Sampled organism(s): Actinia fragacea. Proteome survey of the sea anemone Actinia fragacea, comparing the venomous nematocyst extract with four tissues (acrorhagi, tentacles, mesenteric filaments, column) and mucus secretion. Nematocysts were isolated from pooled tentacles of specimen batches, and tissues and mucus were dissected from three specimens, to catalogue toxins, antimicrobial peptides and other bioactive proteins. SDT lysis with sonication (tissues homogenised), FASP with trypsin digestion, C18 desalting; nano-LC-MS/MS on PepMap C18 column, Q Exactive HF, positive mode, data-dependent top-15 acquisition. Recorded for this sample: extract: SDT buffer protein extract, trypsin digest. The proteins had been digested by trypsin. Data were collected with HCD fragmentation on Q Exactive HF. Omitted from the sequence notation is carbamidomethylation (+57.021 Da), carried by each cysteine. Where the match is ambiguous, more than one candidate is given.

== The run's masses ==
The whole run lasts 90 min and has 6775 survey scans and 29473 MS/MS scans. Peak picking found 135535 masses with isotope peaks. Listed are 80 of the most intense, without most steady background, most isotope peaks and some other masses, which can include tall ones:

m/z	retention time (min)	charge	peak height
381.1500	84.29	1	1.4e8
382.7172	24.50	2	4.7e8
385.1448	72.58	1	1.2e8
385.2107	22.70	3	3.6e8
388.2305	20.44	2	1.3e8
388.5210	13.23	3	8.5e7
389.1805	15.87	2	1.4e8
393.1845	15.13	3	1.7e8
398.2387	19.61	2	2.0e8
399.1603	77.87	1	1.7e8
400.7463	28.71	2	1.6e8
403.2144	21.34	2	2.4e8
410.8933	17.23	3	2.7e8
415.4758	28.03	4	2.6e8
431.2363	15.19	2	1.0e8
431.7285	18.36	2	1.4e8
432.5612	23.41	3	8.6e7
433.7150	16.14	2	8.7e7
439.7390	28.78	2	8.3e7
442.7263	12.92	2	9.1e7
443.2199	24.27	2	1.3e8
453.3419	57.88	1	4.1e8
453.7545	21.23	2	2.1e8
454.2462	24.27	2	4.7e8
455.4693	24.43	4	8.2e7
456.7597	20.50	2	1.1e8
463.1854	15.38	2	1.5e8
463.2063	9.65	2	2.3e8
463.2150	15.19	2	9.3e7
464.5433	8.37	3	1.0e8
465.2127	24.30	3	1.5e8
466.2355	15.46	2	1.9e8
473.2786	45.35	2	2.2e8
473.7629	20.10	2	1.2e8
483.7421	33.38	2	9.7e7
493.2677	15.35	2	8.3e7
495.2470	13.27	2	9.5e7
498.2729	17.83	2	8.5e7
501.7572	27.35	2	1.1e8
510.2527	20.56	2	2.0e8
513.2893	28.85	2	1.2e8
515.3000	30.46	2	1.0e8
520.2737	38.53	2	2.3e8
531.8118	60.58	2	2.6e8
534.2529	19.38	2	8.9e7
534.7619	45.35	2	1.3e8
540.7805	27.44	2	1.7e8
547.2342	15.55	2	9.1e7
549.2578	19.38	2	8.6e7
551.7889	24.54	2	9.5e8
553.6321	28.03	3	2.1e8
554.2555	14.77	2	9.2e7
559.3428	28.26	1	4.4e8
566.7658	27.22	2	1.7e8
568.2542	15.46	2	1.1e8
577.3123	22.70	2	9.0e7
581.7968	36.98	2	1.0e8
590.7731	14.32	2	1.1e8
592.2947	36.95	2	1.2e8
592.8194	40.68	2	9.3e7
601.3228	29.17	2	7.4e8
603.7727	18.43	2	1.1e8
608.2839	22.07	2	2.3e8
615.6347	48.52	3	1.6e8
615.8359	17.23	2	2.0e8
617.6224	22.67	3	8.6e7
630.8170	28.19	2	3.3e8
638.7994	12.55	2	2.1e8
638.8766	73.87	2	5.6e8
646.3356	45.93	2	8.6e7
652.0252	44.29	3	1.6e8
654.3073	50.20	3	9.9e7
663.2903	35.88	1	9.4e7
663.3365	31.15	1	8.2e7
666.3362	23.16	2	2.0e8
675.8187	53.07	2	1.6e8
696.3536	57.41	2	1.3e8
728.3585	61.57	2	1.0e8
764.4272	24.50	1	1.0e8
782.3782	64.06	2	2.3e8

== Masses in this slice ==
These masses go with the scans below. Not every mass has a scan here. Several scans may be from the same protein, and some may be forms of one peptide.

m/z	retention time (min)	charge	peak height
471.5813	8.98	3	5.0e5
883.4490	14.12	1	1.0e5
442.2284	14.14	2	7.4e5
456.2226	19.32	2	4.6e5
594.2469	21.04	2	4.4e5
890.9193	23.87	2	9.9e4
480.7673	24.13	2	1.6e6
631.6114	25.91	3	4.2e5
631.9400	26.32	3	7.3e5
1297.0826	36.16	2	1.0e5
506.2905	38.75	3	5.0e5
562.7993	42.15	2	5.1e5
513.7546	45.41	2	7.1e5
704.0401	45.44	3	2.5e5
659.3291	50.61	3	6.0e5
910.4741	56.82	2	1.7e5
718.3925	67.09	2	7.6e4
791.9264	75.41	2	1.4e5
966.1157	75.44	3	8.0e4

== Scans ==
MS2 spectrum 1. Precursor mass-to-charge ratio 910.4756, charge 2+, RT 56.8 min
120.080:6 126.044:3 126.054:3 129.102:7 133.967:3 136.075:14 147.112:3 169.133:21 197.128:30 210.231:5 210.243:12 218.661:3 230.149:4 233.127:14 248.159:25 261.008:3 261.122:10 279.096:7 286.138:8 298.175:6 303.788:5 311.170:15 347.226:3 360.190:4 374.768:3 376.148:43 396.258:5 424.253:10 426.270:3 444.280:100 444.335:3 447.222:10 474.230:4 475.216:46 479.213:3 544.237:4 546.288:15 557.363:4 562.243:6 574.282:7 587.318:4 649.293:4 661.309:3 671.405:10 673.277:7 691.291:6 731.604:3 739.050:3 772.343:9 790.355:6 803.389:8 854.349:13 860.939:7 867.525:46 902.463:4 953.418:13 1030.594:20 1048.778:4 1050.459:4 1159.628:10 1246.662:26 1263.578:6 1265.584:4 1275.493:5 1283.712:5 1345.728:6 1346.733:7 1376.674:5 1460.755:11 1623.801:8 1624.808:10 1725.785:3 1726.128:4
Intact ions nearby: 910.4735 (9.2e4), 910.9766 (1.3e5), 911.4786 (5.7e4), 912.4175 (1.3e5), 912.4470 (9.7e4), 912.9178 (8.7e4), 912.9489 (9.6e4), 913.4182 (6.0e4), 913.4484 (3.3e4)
Peak labels: no assignments
Possible sequences: unidentified

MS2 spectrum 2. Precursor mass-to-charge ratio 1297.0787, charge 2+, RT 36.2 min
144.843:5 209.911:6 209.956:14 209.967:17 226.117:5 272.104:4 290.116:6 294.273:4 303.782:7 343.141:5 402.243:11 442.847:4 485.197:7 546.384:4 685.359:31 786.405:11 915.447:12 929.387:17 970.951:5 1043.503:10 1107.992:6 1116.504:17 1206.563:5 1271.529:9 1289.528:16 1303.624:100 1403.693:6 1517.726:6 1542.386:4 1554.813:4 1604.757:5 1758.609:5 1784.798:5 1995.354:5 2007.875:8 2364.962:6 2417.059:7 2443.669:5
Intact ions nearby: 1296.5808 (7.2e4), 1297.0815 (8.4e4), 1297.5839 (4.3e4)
Peak labels: {"y3 +QVR": 402.24, "y6 +PAD": 685.36, "y7 +T": 786.41, "y8 +E": 915.45, "y9 +Q": 1043.50, "y10 +Y": 1206.56, "y11 +P": 1303.62, "y21++": 1116.50, "b3 +MGT": 290.12, "b14": 1289.53, "y21-NH3++": 1107.99, "b3-H2O": 272.10, "b4-H2O": 343.14, "b14-H2O": 1271.53, "int PQ": 226.12, "int PQGSD": 485.20}
Possible sequences:
* MGTAPQGSDGSSNVPYQETPADQVR at M+1, probability 0.85

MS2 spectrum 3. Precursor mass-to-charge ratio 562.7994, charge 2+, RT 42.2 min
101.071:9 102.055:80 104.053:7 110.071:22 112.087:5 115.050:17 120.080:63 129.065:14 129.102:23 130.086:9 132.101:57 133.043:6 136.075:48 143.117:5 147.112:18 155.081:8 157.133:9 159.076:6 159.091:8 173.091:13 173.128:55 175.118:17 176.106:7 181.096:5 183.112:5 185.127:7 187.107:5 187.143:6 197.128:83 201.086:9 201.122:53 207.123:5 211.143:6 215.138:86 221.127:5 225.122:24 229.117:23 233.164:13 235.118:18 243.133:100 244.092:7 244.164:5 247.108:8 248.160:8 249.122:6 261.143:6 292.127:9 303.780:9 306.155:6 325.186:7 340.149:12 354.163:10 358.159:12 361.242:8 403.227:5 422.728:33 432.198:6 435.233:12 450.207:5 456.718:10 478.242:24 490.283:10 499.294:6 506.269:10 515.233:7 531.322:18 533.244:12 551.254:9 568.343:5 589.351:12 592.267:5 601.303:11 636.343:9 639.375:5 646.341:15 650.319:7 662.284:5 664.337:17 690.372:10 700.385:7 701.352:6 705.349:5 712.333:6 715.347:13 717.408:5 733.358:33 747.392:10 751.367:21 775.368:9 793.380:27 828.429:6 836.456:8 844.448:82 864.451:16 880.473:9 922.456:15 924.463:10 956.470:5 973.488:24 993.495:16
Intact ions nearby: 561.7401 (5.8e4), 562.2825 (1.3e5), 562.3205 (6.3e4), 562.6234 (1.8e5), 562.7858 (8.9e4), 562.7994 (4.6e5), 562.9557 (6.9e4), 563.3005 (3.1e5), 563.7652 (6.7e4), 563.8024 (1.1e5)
Peak labels: {"y1 +L": 132.10, "y2 +E": 261.14, "b2 +SL": 201.12, "b4 +PH": 435.23, "b5 +A": 506.27, "b7 +GS": 650.32, "b8 +T": 751.37, "b9 +L": 864.45, "b10 +E": 993.50, "y2-H2O": 243.13, "b2-H2O": 183.11, "b8-H2O": 733.36, "a2": 173.13, "a9": 836.46, "int PHA": 306.16, "int PHAGS": 450.21, "int PHAGST": 551.25, "imm E": 102.06, "imm H": 110.07}
Possible sequences:
* SLPHAGSTLEL, probability 0.99

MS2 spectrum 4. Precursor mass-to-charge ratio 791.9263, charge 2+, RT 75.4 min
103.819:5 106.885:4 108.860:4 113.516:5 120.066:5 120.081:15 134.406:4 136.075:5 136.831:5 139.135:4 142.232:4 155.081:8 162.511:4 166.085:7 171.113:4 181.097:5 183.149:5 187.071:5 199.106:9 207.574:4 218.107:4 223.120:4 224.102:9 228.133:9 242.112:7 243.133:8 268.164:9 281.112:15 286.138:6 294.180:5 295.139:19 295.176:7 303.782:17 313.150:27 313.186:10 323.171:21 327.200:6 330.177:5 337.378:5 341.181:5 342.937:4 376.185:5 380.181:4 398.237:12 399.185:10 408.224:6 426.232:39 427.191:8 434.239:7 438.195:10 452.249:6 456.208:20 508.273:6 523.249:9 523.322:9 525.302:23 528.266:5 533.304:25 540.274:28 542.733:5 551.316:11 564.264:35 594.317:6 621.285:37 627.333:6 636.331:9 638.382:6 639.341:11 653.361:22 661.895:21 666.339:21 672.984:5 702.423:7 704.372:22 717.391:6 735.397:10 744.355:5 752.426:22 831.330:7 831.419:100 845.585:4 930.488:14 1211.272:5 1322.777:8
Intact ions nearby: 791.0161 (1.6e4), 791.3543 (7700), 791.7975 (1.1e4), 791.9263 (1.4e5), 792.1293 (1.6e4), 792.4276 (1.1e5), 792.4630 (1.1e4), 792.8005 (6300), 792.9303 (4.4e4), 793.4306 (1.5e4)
Peak labels: {"y1 +F": 166.09, "y2 +D": 281.11, "y3 +V": 380.18, "y5 +PS": 564.26, "y6 +G": 621.29, "y8 +PI": 831.42, "y9 +V": 930.49, "b2 +IN": 228.13, "b4 +PT": 426.23, "b5 +N": 540.27, "b6 +I": 653.36, "b7 +V": 752.43, "b4-H2O": 408.22, "b5-NH3": 523.25, "b6-NH3": 636.33, "b7-NH3": 735.40, "a4": 398.24, "int GP": 155.08, "int IG": 171.11, "int PT-H2O": 181.10, "int PT": 199.11, "int GPS-H2O": 224.10, "int GPS": 242.11, "int PIG": 268.16, "int NPT-H2O": 295.14, "int NPT": 313.15, "int NIV": 327.20, "int GPSV": 341.18, "int PSVD": 399.19, "int NPTN": 427.19, "int PIGPS": 452.25, "int PTNIV": 525.30, "int PIGPSV": 551.32, "imm F": 120.08}
Possible sequences:
* INPTNIVPIGPSVDF, probability 0.99

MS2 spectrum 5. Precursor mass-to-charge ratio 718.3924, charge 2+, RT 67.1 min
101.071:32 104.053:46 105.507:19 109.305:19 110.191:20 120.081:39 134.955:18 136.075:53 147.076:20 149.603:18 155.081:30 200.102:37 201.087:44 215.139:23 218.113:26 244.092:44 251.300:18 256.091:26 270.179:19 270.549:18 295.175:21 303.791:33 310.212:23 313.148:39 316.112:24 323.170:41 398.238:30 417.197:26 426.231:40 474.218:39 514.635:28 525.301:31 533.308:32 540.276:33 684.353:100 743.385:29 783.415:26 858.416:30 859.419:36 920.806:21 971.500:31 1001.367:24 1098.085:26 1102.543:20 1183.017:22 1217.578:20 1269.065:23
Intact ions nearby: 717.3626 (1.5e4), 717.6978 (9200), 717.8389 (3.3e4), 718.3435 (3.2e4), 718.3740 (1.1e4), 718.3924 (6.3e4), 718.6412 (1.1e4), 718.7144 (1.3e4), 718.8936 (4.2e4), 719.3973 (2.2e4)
Against scan 4, the neutral mass is about 147.07 Da lighter. The peaks in common include scan 4's b4 and b5. Shifted by that mass: scan 4's y5 to 417.20 (y4 here), y6 to 474.22 (y5 here), y8 to 684.35 (y7 here), y9 to 783.42 (y8 here).
Peak labels: {"y4": 417.20, "y5 +G": 474.22, "y7 +PI": 684.35, "y8 +V": 783.42, "b4": 426.23, "b5 +N": 540.28, "a4": 398.24}
Possible sequences:
* INPTNIVPIGPSVD, probability 0.85

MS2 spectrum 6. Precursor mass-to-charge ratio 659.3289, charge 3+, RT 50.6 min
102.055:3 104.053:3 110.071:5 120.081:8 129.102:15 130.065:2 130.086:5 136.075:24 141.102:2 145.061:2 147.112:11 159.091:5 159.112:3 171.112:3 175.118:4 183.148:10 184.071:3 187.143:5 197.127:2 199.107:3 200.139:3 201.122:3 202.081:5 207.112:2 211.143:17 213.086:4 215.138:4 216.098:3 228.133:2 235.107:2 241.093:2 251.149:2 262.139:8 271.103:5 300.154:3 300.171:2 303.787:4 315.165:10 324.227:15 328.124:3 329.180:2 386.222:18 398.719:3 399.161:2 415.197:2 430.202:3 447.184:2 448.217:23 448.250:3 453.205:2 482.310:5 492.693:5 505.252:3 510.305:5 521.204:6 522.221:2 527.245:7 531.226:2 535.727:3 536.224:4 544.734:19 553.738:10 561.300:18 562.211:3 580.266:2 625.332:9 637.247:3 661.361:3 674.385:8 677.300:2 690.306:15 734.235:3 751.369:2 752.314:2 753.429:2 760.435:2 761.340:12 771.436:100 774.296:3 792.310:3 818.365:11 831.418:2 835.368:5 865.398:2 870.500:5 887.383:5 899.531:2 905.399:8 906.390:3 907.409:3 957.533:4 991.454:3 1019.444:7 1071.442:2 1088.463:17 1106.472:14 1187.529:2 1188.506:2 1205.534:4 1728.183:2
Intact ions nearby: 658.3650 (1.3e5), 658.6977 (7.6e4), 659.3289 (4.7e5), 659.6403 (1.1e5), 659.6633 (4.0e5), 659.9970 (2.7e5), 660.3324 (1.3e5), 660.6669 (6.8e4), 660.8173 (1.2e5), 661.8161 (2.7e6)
Peak labels: {"y1 +K": 147.11, "y2 +D": 262.14, "y3 +W": 448.22, "y4 +L": 561.30, "y5 +L": 674.39, "y6 +P": 771.44, "y6++": 386.22, "y7 +V": 870.50, "y8 +S": 957.53, "b2 +KA": 200.14, "b3 +D": 315.17, "b6 +P(+15.99)DF": 690.31, "b7 +A": 761.34, "b8 +G": 818.37, "b9 +S": 905.40, "b9++": 453.21, "b10 +N": 1019.44, "b11 +S": 1106.47, "b11++": 553.74, "b12 +V": 1205.53, "y1-H2O": 129.10, "y1-NH3": 130.09, "y3-NH3++": 216.10, "y5-NH3++": 329.18, "y6-H2O": 753.43, "b9-H2O": 887.38, "b11-H2O": 1088.46, "b11-H2O++": 544.73, "b12-H2O": 1187.53, "b12-NH3": 1188.51, "int GS": 145.06, "int PL-CO": 183.15, "int SN-H2O": 184.07, "int VP": 197.13, "int SN": 202.08, "int PL": 211.14, "int LW": 300.17, "int PLL": 324.23, "int LWD": 415.20, "int P(+15.99)DFA": 447.18, "int PLLW": 510.31, "int PLLWD": 625.33, "imm F": 120.08, "imm W": 159.09}
Possible sequences:
* KADP(+15.99)DFAGSNSVPLLWDK, probability 0.45

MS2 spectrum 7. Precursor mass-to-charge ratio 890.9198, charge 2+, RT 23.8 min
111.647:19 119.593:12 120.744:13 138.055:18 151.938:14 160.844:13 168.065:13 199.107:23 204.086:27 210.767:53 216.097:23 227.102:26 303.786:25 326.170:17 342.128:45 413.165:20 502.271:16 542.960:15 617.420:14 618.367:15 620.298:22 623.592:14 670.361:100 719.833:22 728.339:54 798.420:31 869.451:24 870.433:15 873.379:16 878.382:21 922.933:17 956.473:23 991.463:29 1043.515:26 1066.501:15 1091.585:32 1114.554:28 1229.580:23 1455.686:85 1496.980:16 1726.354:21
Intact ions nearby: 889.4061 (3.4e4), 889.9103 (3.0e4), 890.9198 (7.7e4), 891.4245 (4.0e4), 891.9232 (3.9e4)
Peak labels: {"y5": 502.27, "y7 +PA": 670.36, "y8 +Q": 798.42, "y9 +A": 869.45, "y10 +S": 956.47, "y11 +S": 1043.52, "y12 +A": 1114.55, "y13 +D": 1229.58, "y15 +PE": 1455.69, "y15++": 728.34, "b2 +EP": 227.10, "b3 +V": 326.17, "y15-NH3++": 719.83, "a2": 199.11, "int PED": 342.13, "int PEDA": 413.17}
Possible sequences:
* EPVPEDASSAQPAAAQGR, probability 0.99

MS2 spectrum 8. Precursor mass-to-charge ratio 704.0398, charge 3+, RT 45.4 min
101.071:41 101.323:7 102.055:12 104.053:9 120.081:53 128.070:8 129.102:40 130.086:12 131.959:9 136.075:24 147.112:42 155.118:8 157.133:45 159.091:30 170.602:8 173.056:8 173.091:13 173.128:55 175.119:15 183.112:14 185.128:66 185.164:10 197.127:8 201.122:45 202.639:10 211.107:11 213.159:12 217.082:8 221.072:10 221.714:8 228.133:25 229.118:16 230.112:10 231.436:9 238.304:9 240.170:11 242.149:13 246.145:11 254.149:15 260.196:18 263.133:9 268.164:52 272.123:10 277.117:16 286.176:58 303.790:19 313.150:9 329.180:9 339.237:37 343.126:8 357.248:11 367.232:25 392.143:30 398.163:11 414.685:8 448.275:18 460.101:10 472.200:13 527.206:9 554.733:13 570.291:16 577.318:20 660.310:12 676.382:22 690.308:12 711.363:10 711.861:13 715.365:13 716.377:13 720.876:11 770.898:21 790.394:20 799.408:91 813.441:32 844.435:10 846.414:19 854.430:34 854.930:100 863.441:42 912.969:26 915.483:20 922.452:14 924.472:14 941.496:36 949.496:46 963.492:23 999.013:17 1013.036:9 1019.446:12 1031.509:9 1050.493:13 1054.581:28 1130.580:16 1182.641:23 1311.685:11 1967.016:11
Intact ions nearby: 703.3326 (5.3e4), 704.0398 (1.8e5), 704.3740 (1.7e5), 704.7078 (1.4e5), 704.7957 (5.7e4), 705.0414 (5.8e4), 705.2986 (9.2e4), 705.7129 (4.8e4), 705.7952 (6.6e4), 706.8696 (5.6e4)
Peak labels: {"y1 +K": 147.11, "y2 +I": 260.20, "y4 +ST": 448.28, "y5 +E": 577.32, "y6 +V": 676.38, "y7 +H": 813.44, "y8 +Q": 941.50, "y9 +I": 1054.58, "y10 +Q": 1182.64, "y11 +E": 1311.69, "y13++ +TQ": 770.90, "y14++ +G": 799.41, "y15++ +Q": 863.44, "y16++ +V": 912.97, "y17++ +T": 963.49, "y18++ +A": 999.01, "b2 +IA": 185.13, "b3 +T": 286.18, "y1-H2O": 129.10, "y1-NH3": 130.09, "y8-NH3": 924.47, "y12-H2O++": 711.36, "y12-NH3++": 711.86, "y14-H2O++": 790.39, "y15-H2O++": 854.43, "y15-NH3++": 854.93, "b3-H2O": 268.16, "b4-H2O": 367.23, "a2": 157.13, "int AT": 173.09, "int TV-CO": 173.13, "int TV-H2O": 183.11, "int TV": 201.12, "int VE-H2O": 211.11, "int ES": 217.08, "int VQ": 228.13, "int VE": 229.12, "int TQ": 230.11, "int QI": 242.15, "int TVQ": 329.18, "imm Q": 101.07, "imm E": 102.06}
Possible sequences:
* IATVQGTQEQIQHVESTIK, probability 0.99

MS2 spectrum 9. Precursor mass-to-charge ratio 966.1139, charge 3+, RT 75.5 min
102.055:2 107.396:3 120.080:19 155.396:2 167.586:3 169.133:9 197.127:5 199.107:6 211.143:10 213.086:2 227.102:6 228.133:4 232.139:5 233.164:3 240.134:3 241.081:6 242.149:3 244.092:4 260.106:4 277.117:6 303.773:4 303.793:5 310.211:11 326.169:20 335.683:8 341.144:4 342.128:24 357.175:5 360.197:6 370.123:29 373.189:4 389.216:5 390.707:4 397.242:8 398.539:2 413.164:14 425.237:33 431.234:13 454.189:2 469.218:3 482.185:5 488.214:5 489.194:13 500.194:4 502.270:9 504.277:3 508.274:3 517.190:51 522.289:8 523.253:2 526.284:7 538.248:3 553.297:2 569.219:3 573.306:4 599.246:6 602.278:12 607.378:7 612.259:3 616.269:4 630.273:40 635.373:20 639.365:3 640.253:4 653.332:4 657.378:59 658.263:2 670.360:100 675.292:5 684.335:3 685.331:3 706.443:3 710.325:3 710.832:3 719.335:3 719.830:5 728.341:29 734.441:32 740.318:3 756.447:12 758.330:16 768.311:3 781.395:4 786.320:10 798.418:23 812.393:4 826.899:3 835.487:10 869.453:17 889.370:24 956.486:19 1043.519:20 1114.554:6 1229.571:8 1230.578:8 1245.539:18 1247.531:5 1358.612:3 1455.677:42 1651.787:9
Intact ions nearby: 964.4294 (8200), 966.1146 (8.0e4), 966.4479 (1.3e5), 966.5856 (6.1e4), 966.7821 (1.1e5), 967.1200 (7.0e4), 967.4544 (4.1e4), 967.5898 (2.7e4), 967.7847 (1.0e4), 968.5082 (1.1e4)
Relative to scan 7, this peptide measures about 1115.49 Da heavier. Recurring here: that scan's y8, y9, y10, y11, y12, y13, y15 and y15++.
Peak labels: {"y2 +GR": 232.14, "y3 +Q": 360.20, "y4 +A": 431.23, "y5 +A": 502.27, "y6 +A": 573.31, "y7 +P": 670.36, "y7++": 335.68, "y8 +Q": 798.42, "y9 +A": 869.45, "y10 +S": 956.49, "y11 +S": 1043.52, "y12 +A": 1114.55, "y13 +D": 1229.57, "y14 +E": 1358.61, "y15 +P": 1455.68, "y15++": 728.34, "y17 +PV": 1651.79, "b2 +(-17.03)-QE": 241.08, "b3 +E": 370.12, "b4 +F": 517.19, "b5 +I": 630.27, "b6 +Q": 758.33, "b7 +M": 889.37, "b10 +LNE": 1245.54, "y7-NH3": 653.33, "y8-NH3": 781.40, "y15-H2O++": 719.34, "y15-NH3++": 719.83, "b5-H2O": 612.26, "b6-H2O": 740.32, "a2": 213.09, "a3": 342.13, "a4": 489.19, "a5": 602.28, "int PV-CO": 169.13, "int PV": 197.13, "int EP-CO": 199.11, "int EP": 227.10, "int LN": 228.13, "int PAA": 240.13, "int IQ": 242.15, "int NE": 244.09, "int QM": 260.11, "int EF": 277.12, "int EPV": 326.17, "int NEP": 341.14, "int LNE": 357.18, "int IQM": 373.19, "int FIQ": 389.22, "int PEDA": 413.16, "int MLNE": 488.21, "int PEDAS": 500.19, "int PVPED": 538.25, "imm E": 102.06, "imm F": 120.08, "y13 isotope": 1230.58}
Possible sequences:
* (-17.03)-QEEFIQMLNEPVPEDASSAQPAAAQGR, probability 0.99

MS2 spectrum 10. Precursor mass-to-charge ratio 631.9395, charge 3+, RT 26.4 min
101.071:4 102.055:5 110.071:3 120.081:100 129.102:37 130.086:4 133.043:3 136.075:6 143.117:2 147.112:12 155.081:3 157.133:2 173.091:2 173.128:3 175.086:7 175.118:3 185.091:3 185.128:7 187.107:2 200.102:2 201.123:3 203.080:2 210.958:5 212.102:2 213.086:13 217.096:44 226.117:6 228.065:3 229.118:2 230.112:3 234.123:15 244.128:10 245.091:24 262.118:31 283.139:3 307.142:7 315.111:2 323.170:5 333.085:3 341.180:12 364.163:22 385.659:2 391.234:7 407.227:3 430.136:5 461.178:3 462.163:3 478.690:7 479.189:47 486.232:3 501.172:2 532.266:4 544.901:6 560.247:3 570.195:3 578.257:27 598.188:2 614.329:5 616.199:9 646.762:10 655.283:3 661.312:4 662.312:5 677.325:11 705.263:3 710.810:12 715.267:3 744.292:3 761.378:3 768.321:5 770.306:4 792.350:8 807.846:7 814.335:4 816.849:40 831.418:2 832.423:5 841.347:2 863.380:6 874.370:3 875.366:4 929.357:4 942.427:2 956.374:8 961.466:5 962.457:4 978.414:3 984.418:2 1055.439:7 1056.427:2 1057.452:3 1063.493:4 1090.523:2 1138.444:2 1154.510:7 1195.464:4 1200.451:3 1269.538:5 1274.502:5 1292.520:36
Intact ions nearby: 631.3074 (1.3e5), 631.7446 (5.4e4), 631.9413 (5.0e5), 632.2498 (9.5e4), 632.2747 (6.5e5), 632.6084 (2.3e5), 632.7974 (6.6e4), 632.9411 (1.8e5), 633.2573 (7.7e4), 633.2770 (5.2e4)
Peak labels: {"y1 +K": 147.11, "y2 +C": 307.14, "y3 +G": 364.16, "y4 +N(+0.98)": 479.19, "y5 +V": 578.26, "y6 +V": 677.33, "y7 +D": 792.35, "y8 +A": 863.38, "y9 +D": 978.41, "y10 +C": 1138.44, "y11 +G": 1195.46, "y12 +P": 1292.52, "y12++": 646.76, "y13++ +K": 710.81, "y14++ +D": 768.32, "y15++ +P": 816.85, "y15+++": 544.90, "b2 +FN": 262.12, "y1-H2O": 129.10, "y1-NH3": 130.09, "y4-H2O": 461.18, "y4-NH3": 462.16, "y12-H2O": 1274.50, "y15-H2O++": 807.85, "b2-NH3": 245.09, "b11-NH3": 1200.45, "a2": 234.12, "int PG": 155.08, "int PD-CO": 185.09, "int NP": 212.10, "int PD": 213.09, "int DK": 244.13, "int PGC": 315.11, "int GCD": 333.09, "int PDK": 341.18, "int PGCD": 430.14, "int PGCDA": 501.17, "int PGCDAD": 616.20, "int PDKPGC": 655.28, "imm F": 120.08, "imm C(cam)": 133.04}
Possible sequences:
* FNPDKPGCDADVVN(+0.98)GCK, probability 0.99

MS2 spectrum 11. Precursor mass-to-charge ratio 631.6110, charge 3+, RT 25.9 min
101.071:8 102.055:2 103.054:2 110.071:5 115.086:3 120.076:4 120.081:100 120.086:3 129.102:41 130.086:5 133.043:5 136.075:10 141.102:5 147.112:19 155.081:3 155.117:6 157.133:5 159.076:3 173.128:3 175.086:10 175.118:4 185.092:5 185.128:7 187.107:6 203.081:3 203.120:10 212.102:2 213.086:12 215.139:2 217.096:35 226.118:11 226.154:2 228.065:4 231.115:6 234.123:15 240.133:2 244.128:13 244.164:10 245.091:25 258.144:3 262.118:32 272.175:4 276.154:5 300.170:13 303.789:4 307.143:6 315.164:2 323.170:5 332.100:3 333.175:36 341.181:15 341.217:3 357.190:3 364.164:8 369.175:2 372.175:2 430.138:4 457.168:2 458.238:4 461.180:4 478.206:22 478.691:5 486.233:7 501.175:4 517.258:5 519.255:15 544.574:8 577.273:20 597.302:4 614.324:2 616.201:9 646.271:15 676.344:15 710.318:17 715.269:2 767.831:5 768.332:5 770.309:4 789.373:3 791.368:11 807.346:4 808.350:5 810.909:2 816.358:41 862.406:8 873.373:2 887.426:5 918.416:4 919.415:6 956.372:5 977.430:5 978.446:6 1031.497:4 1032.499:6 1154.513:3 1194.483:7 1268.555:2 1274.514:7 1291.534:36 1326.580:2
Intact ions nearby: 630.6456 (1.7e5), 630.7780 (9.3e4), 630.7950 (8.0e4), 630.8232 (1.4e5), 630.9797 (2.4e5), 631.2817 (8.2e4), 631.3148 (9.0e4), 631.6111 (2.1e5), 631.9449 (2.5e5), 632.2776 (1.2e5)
Compared with scan 10, this peptide measures about 0.99 Da lighter. Recurring here: scan 10's b2, y1, y2 and y3. Shifted by that mass: that scan's y4 to 478.21, y5 to 577.27, y6 to 676.34, y7 to 791.37, y8 to 862.41.
Peak labels: {"y1 +K": 147.11, "y2 +C": 307.14, "y3 +G": 364.16, "y4 +N": 478.21, "y5 +V": 577.27, "y6 +V": 676.34, "y7 +D": 791.37, "y8 +A": 862.41, "y9 +D": 977.43, "y11 +GC": 1194.48, "y12 +P": 1291.53, "y12++": 646.27, "y13++ +K": 710.32, "y14++ +D": 767.83, "y15++ +P": 816.36, "y15+++": 544.57, "y16++ +N": 873.37, "b2 +FN": 262.12, "y1-H2O": 129.10, "y1-NH3": 130.09, "y4-NH3": 461.18, "y12-NH3": 1274.51, "y15-H2O++": 807.35, "b2-NH3": 245.09, "b4-NH3": 457.17, "a2": 234.12, "int PG": 155.08, "int PD-CO": 185.09, "int NP": 212.10, "int PD": 213.09, "int KP": 226.15, "int DK": 244.13, "int NGC": 332.10, "int PDK": 341.18, "int PGCD": 430.14, "int PGCDA": 501.18, "int PGCDAD": 616.20, "imm F": 120.08, "imm C(cam)": 133.04, "y14++ isotope": 768.33}
Possible sequences:
* FNPDKPGCDADVVNGCK, probability 0.99

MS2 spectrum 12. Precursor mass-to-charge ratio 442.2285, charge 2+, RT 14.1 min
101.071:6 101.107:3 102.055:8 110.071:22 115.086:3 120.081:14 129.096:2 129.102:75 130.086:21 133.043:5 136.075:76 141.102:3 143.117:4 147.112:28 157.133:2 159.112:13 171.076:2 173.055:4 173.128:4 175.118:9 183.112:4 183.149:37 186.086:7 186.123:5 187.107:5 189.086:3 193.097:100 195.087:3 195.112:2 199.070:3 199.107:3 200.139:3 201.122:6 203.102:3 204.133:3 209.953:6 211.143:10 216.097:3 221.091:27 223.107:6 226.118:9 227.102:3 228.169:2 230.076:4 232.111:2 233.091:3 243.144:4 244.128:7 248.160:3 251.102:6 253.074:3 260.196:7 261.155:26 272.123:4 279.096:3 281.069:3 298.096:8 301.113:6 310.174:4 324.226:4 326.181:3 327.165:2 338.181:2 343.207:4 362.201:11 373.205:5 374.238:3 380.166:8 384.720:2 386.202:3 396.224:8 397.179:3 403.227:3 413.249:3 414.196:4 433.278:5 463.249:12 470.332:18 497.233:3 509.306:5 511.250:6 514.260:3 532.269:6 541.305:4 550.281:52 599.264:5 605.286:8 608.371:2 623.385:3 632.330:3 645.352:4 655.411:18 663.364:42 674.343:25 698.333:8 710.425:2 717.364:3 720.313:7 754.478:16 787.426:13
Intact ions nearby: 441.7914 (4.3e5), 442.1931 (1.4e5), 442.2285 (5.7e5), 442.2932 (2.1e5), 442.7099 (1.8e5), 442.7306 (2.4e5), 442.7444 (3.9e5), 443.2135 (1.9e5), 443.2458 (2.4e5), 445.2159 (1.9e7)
Peak labels: {"y1 +K": 147.11, "y2 +N": 261.16, "y3 +T": 362.20, "y4 +T": 463.25, "y5 +S": 550.28, "y6 +L": 663.36, "b2 +GY": 221.09, "y1-H2O": 129.10, "y1-NH3": 130.09, "y2-H2O": 243.14, "y2-NH3": 244.13, "y5-H2O": 532.27, "y6-H2O": 645.35, "b6-H2O": 605.29, "b7-NH3": 720.31, "a2": 193.10, "int ST-H2O": 171.08, "int LS-CO": 173.13, "int LS-H2O": 183.11, "int ST": 189.09, "int LS": 201.12, "int TT": 203.10, "int TN": 216.10, "imm K": 101.11, "imm Y": 136.08}
Possible sequences:
* GYLSTTNK, probability 0.99

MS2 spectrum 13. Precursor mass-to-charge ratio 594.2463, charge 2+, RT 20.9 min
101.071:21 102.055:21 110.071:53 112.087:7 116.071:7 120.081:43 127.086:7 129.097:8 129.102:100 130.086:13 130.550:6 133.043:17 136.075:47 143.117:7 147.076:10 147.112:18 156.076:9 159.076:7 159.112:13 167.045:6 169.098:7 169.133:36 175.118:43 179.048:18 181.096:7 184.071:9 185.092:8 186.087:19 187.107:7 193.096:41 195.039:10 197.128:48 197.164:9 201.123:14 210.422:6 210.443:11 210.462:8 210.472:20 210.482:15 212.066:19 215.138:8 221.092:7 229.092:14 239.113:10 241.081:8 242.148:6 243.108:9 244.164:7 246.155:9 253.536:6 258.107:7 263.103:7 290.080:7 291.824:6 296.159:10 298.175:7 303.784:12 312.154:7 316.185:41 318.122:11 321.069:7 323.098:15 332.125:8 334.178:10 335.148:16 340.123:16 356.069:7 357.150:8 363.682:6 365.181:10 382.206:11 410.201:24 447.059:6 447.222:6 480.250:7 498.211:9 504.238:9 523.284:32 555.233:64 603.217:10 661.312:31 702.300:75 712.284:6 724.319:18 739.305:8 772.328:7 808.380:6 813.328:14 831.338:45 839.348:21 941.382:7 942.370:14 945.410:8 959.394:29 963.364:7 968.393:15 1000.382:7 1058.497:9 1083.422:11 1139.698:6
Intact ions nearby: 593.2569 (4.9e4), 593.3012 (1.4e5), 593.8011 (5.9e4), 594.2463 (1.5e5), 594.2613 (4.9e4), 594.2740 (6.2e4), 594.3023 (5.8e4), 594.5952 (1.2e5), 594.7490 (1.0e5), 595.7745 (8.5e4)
Peak labels: {"y1 +R": 175.12, "y2 +C": 335.15, "y3 +Y": 498.21, "y4 +G": 555.23, "y5 +F": 702.30, "y6 +E": 831.34, "y7 +Q": 959.39, "b2 +NN": 229.09, "b3 +Q": 357.15, "y2-NH3": 318.12, "y6-H2O": 813.33, "y7-H2O": 941.38, "y7-NH3": 942.37, "b2-NH3": 212.07, "b3-NH3": 340.12, "imm Q": 101.07, "imm E": 102.06, "imm R-NH3": 112.09, "imm F": 120.08, "imm C(cam)": 133.04, "imm Y": 136.08}
Possible sequences:
* NNQEFGYCR, probability 0.99

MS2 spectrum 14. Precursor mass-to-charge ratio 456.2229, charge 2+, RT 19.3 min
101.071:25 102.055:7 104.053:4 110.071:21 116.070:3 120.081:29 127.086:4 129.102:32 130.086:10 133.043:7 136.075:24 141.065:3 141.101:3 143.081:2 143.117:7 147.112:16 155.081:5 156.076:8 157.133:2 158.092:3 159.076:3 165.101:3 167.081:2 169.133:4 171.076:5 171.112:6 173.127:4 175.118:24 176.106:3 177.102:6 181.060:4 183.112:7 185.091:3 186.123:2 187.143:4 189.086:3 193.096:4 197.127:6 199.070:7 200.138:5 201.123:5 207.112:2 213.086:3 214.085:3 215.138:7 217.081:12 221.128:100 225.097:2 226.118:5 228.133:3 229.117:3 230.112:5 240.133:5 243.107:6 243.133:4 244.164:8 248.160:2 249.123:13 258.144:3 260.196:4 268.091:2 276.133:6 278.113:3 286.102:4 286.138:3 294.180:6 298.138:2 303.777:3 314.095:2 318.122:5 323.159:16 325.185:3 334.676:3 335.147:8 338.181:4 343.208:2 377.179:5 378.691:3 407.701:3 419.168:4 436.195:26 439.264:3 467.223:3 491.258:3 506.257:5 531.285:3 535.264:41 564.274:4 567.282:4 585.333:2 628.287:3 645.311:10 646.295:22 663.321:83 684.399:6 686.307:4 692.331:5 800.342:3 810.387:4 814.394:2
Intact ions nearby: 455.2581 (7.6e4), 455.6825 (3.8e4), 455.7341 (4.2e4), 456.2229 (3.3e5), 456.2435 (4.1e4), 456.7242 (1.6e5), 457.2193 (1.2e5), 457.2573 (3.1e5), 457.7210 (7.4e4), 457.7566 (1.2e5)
Peak labels: {"y1 +R": 175.12, "y2 +C": 335.15, "y3 +T": 436.20, "y4 +V": 535.26, "y5 +Q": 663.32, "y6 +F": 810.39, "b2 +TF": 249.12, "b3 +Q": 377.18, "y1-NH3": 158.09, "y2-NH3": 318.12, "y3-NH3": 419.17, "y5-H2O": 645.31, "y5-NH3": 646.30, "y5-H2O++": 323.16, "a2": 221.13, "int VT-CO": 173.13, "int VT-H2O": 183.11, "int QV-CO": 200.14, "int VT": 201.12, "int QV": 228.13, "int FQ": 276.13, "imm Q": 101.07, "imm F": 120.08, "imm C(cam)": 133.04}
Possible sequences:
* TFQVTCR, probability 0.99
Probable second peptide in the scan: GYGAPYER, charge 2, m/z 456.71; its peaks: b3 278.11, y3 467.22, y4 564.27, y6 692.33

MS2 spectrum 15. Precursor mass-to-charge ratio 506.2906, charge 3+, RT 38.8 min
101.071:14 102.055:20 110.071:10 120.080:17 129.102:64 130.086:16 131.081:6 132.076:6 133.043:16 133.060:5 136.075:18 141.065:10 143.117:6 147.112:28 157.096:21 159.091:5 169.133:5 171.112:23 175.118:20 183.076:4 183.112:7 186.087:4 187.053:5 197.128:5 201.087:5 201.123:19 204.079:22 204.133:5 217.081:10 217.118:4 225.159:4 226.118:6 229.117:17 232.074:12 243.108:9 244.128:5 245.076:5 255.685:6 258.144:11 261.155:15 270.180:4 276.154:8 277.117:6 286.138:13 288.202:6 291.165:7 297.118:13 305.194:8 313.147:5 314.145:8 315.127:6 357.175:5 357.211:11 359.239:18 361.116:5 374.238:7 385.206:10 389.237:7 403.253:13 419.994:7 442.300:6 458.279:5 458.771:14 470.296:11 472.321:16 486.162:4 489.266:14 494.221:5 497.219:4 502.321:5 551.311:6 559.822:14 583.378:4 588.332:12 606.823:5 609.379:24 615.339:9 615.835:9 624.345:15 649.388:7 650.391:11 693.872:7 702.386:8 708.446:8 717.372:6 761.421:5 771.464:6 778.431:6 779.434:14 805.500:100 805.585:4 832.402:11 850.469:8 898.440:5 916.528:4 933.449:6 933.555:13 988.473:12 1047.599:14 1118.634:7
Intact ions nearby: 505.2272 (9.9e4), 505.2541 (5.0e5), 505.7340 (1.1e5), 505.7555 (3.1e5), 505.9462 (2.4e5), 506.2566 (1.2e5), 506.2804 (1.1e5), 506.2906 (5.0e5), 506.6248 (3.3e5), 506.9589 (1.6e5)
Peak labels: {"y1 +R": 175.12, "y2 +L": 288.20, "y3 +A": 359.24, "y4 +I": 472.32, "y5 +H": 609.38, "y5++": 305.19, "y6 +V": 708.45, "y7 +P": 805.50, "y7++": 403.25, "y8 +Q": 933.56, "y9 +N": 1047.60, "y10 +A": 1118.63, "y10++": 559.82, "y11++ +Q(+0.98)": 624.35, "y13++ +GV": 702.39, "b2 +IG": 171.11, "b3 +V": 270.18, "y8-NH3": 916.53, "y8-NH3++": 458.77, "y10-NH3++": 551.31, "y11-NH3++": 615.84, "y13-NH3++": 693.87, "b12-NH3++": 606.82, "a2": 143.12, "int GVQ(+0.98)": 286.14, "int ANQ": 314.15, "int Q(+0.98)AN": 315.13, "int GVQ(+0.98)A": 357.18, "imm Q": 101.07, "imm H": 110.07}
Possible sequences:
* IGVQ(+0.98)ANQPVHIALR, probability 0.99

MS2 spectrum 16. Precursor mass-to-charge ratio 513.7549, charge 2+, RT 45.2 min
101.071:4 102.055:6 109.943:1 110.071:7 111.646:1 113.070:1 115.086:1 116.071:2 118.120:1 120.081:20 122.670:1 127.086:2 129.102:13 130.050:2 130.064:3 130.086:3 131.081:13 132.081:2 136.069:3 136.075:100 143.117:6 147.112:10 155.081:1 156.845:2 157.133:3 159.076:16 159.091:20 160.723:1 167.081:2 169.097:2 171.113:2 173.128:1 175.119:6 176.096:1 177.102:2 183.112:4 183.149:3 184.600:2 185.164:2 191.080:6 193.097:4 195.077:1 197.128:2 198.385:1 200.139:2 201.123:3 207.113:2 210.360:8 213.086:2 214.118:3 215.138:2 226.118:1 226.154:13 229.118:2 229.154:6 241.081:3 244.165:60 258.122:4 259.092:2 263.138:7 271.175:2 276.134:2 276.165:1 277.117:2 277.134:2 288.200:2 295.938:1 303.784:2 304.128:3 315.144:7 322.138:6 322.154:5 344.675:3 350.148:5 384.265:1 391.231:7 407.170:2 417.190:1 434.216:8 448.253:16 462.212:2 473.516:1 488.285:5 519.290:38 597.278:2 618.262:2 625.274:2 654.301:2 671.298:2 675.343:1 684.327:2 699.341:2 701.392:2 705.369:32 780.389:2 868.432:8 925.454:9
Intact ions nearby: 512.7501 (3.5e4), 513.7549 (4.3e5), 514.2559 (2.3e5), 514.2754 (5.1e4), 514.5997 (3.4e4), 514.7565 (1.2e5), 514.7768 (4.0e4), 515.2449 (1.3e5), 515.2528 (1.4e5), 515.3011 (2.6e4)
Peak labels: {"y1 +K": 147.11, "y2 +P": 244.17, "y3 +F": 391.23, "y4 +G": 448.25, "y5 +A": 519.29, "y6 +W": 705.37, "y7 +Y": 868.43, "y8 +G": 925.45, "b2 +TG": 159.08, "b3 +Y": 322.14, "y1-H2O": 129.10, "y1-NH3": 130.09, "y2-H2O": 226.15, "y6-NH3++": 344.68, "b3-H2O": 304.13, "b6-H2O": 618.26, "a2": 131.08, "int WA": 258.12, "int AGF": 276.13, "int WAG": 315.14, "int YW-CO": 322.15, "int YW": 350.15, "int GYW": 407.17, "int WAGF": 462.21, "imm F": 120.08, "imm Y": 136.08, "imm W": 159.09}
Possible sequences:
* TGYWAGFPK, probability 0.99

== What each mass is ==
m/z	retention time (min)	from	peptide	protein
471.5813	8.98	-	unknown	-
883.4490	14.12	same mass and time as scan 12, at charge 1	GYLSTTNK	Neural cell adhesion molecule 2-like isoform X1 (A0A6P8IN98)
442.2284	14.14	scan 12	GYLSTTNK	Neural cell adhesion molecule 2-like isoform X1 (A0A6P8IN98)
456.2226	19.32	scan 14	TFQVTCR	Neural cell adhesion molecule 2-like isoform X1 (A0A6P8IN98)
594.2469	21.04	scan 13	NNQEFGYCR	NADH dehydrogenase [ubiquinone] 1 alpha subcomplex subunit 8 (A0A6P8HVU3)
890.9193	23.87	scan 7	EPVPEDASSAQPAAAQGR	UV excision repair protein RAD23 (A0A6P8I2V1)
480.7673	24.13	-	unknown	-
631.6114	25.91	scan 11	FNPDKPGCDADVVNGCK	Uncharacterized protein LOC116295164 (A0A6P8I1K6)
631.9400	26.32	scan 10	FNPDKPGCDADVVN(+0.98)GCK	Uncharacterized protein LOC116295164 (A0A6P8I1K6)
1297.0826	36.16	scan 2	MGTAPQGSDGSSNVPYQETPADQVR at M+1	Far upstream element-binding protein 3-like isoform X1 (A0A6P8H924)
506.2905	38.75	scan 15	IGVQ(+0.98)ANQPVHIALR	NADH dehydrogenase [ubiquinone] 1 alpha subcomplex subunit 8 (A0A6P8HVU3)
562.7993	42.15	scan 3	SLPHAGSTLEL	Cystatin-B-like (A0A6P8HAV4)
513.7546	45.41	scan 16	TGYWAGFPK	Uncharacterized protein LOC116295164 (A0A6P8I1K6)
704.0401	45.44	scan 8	IATVQGTQEQIQHVESTIK	Far upstream element-binding protein 3-like isoform X1 (A0A6P8H924)
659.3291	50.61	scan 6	KADP(+15.99)DFAGSNSVPLLWDK (only a guess)	Uncharacterized protein LOC116295164 (A0A6P8I1K6), if the peptide is right
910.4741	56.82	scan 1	unknown	-
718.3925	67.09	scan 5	INPTNIVPIGPSVD	Uncharacterized protein LOC116295164 (A0A6P8I1K6)
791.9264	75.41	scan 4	INPTNIVPIGPSVDF	Uncharacterized protein LOC116295164 (A0A6P8I1K6)
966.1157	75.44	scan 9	(-17.03)-QEEFIQMLNEPVPEDASSAQPAAAQGR	UV excision repair protein RAD23 (A0A6P8I2V1)

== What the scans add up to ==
- Scans 2 and 8: 2 peptides of Far upstream element-binding protein 3-like isoform X1 (LOC116290080, A0A6P8H924, Actinia tenebrosa). These scans cover residues 37-61 and 350-368 of its 663 residues.
- Scans 4, 5, 10, 11 and 16: 4 peptides of Uncharacterized protein LOC116295164 (LOC116295164, A0A6P8I1K6, Actinia tenebrosa). These scans cover residues 68-84 and 268-291 of its 300 residues. Scan 6 may belong here too.
- Scans 7 and 9: 2 peptides of UV excision repair protein RAD23 (LOC116298505, A0A6P8I2V1, Actinia tenebrosa). These scans cover residues 296-322 of its 397 residues.
- Scans 12 and 14: 2 peptides of Neural cell adhesion molecule 2-like isoform X1 (LOC116303033, A0A6P8IN98, Actinia tenebrosa). These scans cover residues 36-42 and 270-277 of its 862 residues.
- Scans 13 and 15: 2 peptides of NADH dehydrogenase [ubiquinone] 1 alpha subcomplex subunit 8 (LOC116296624, A0A6P8HVU3, Actinia tenebrosa). These scans cover residues 92-100 and 114-127 of its 128 residues.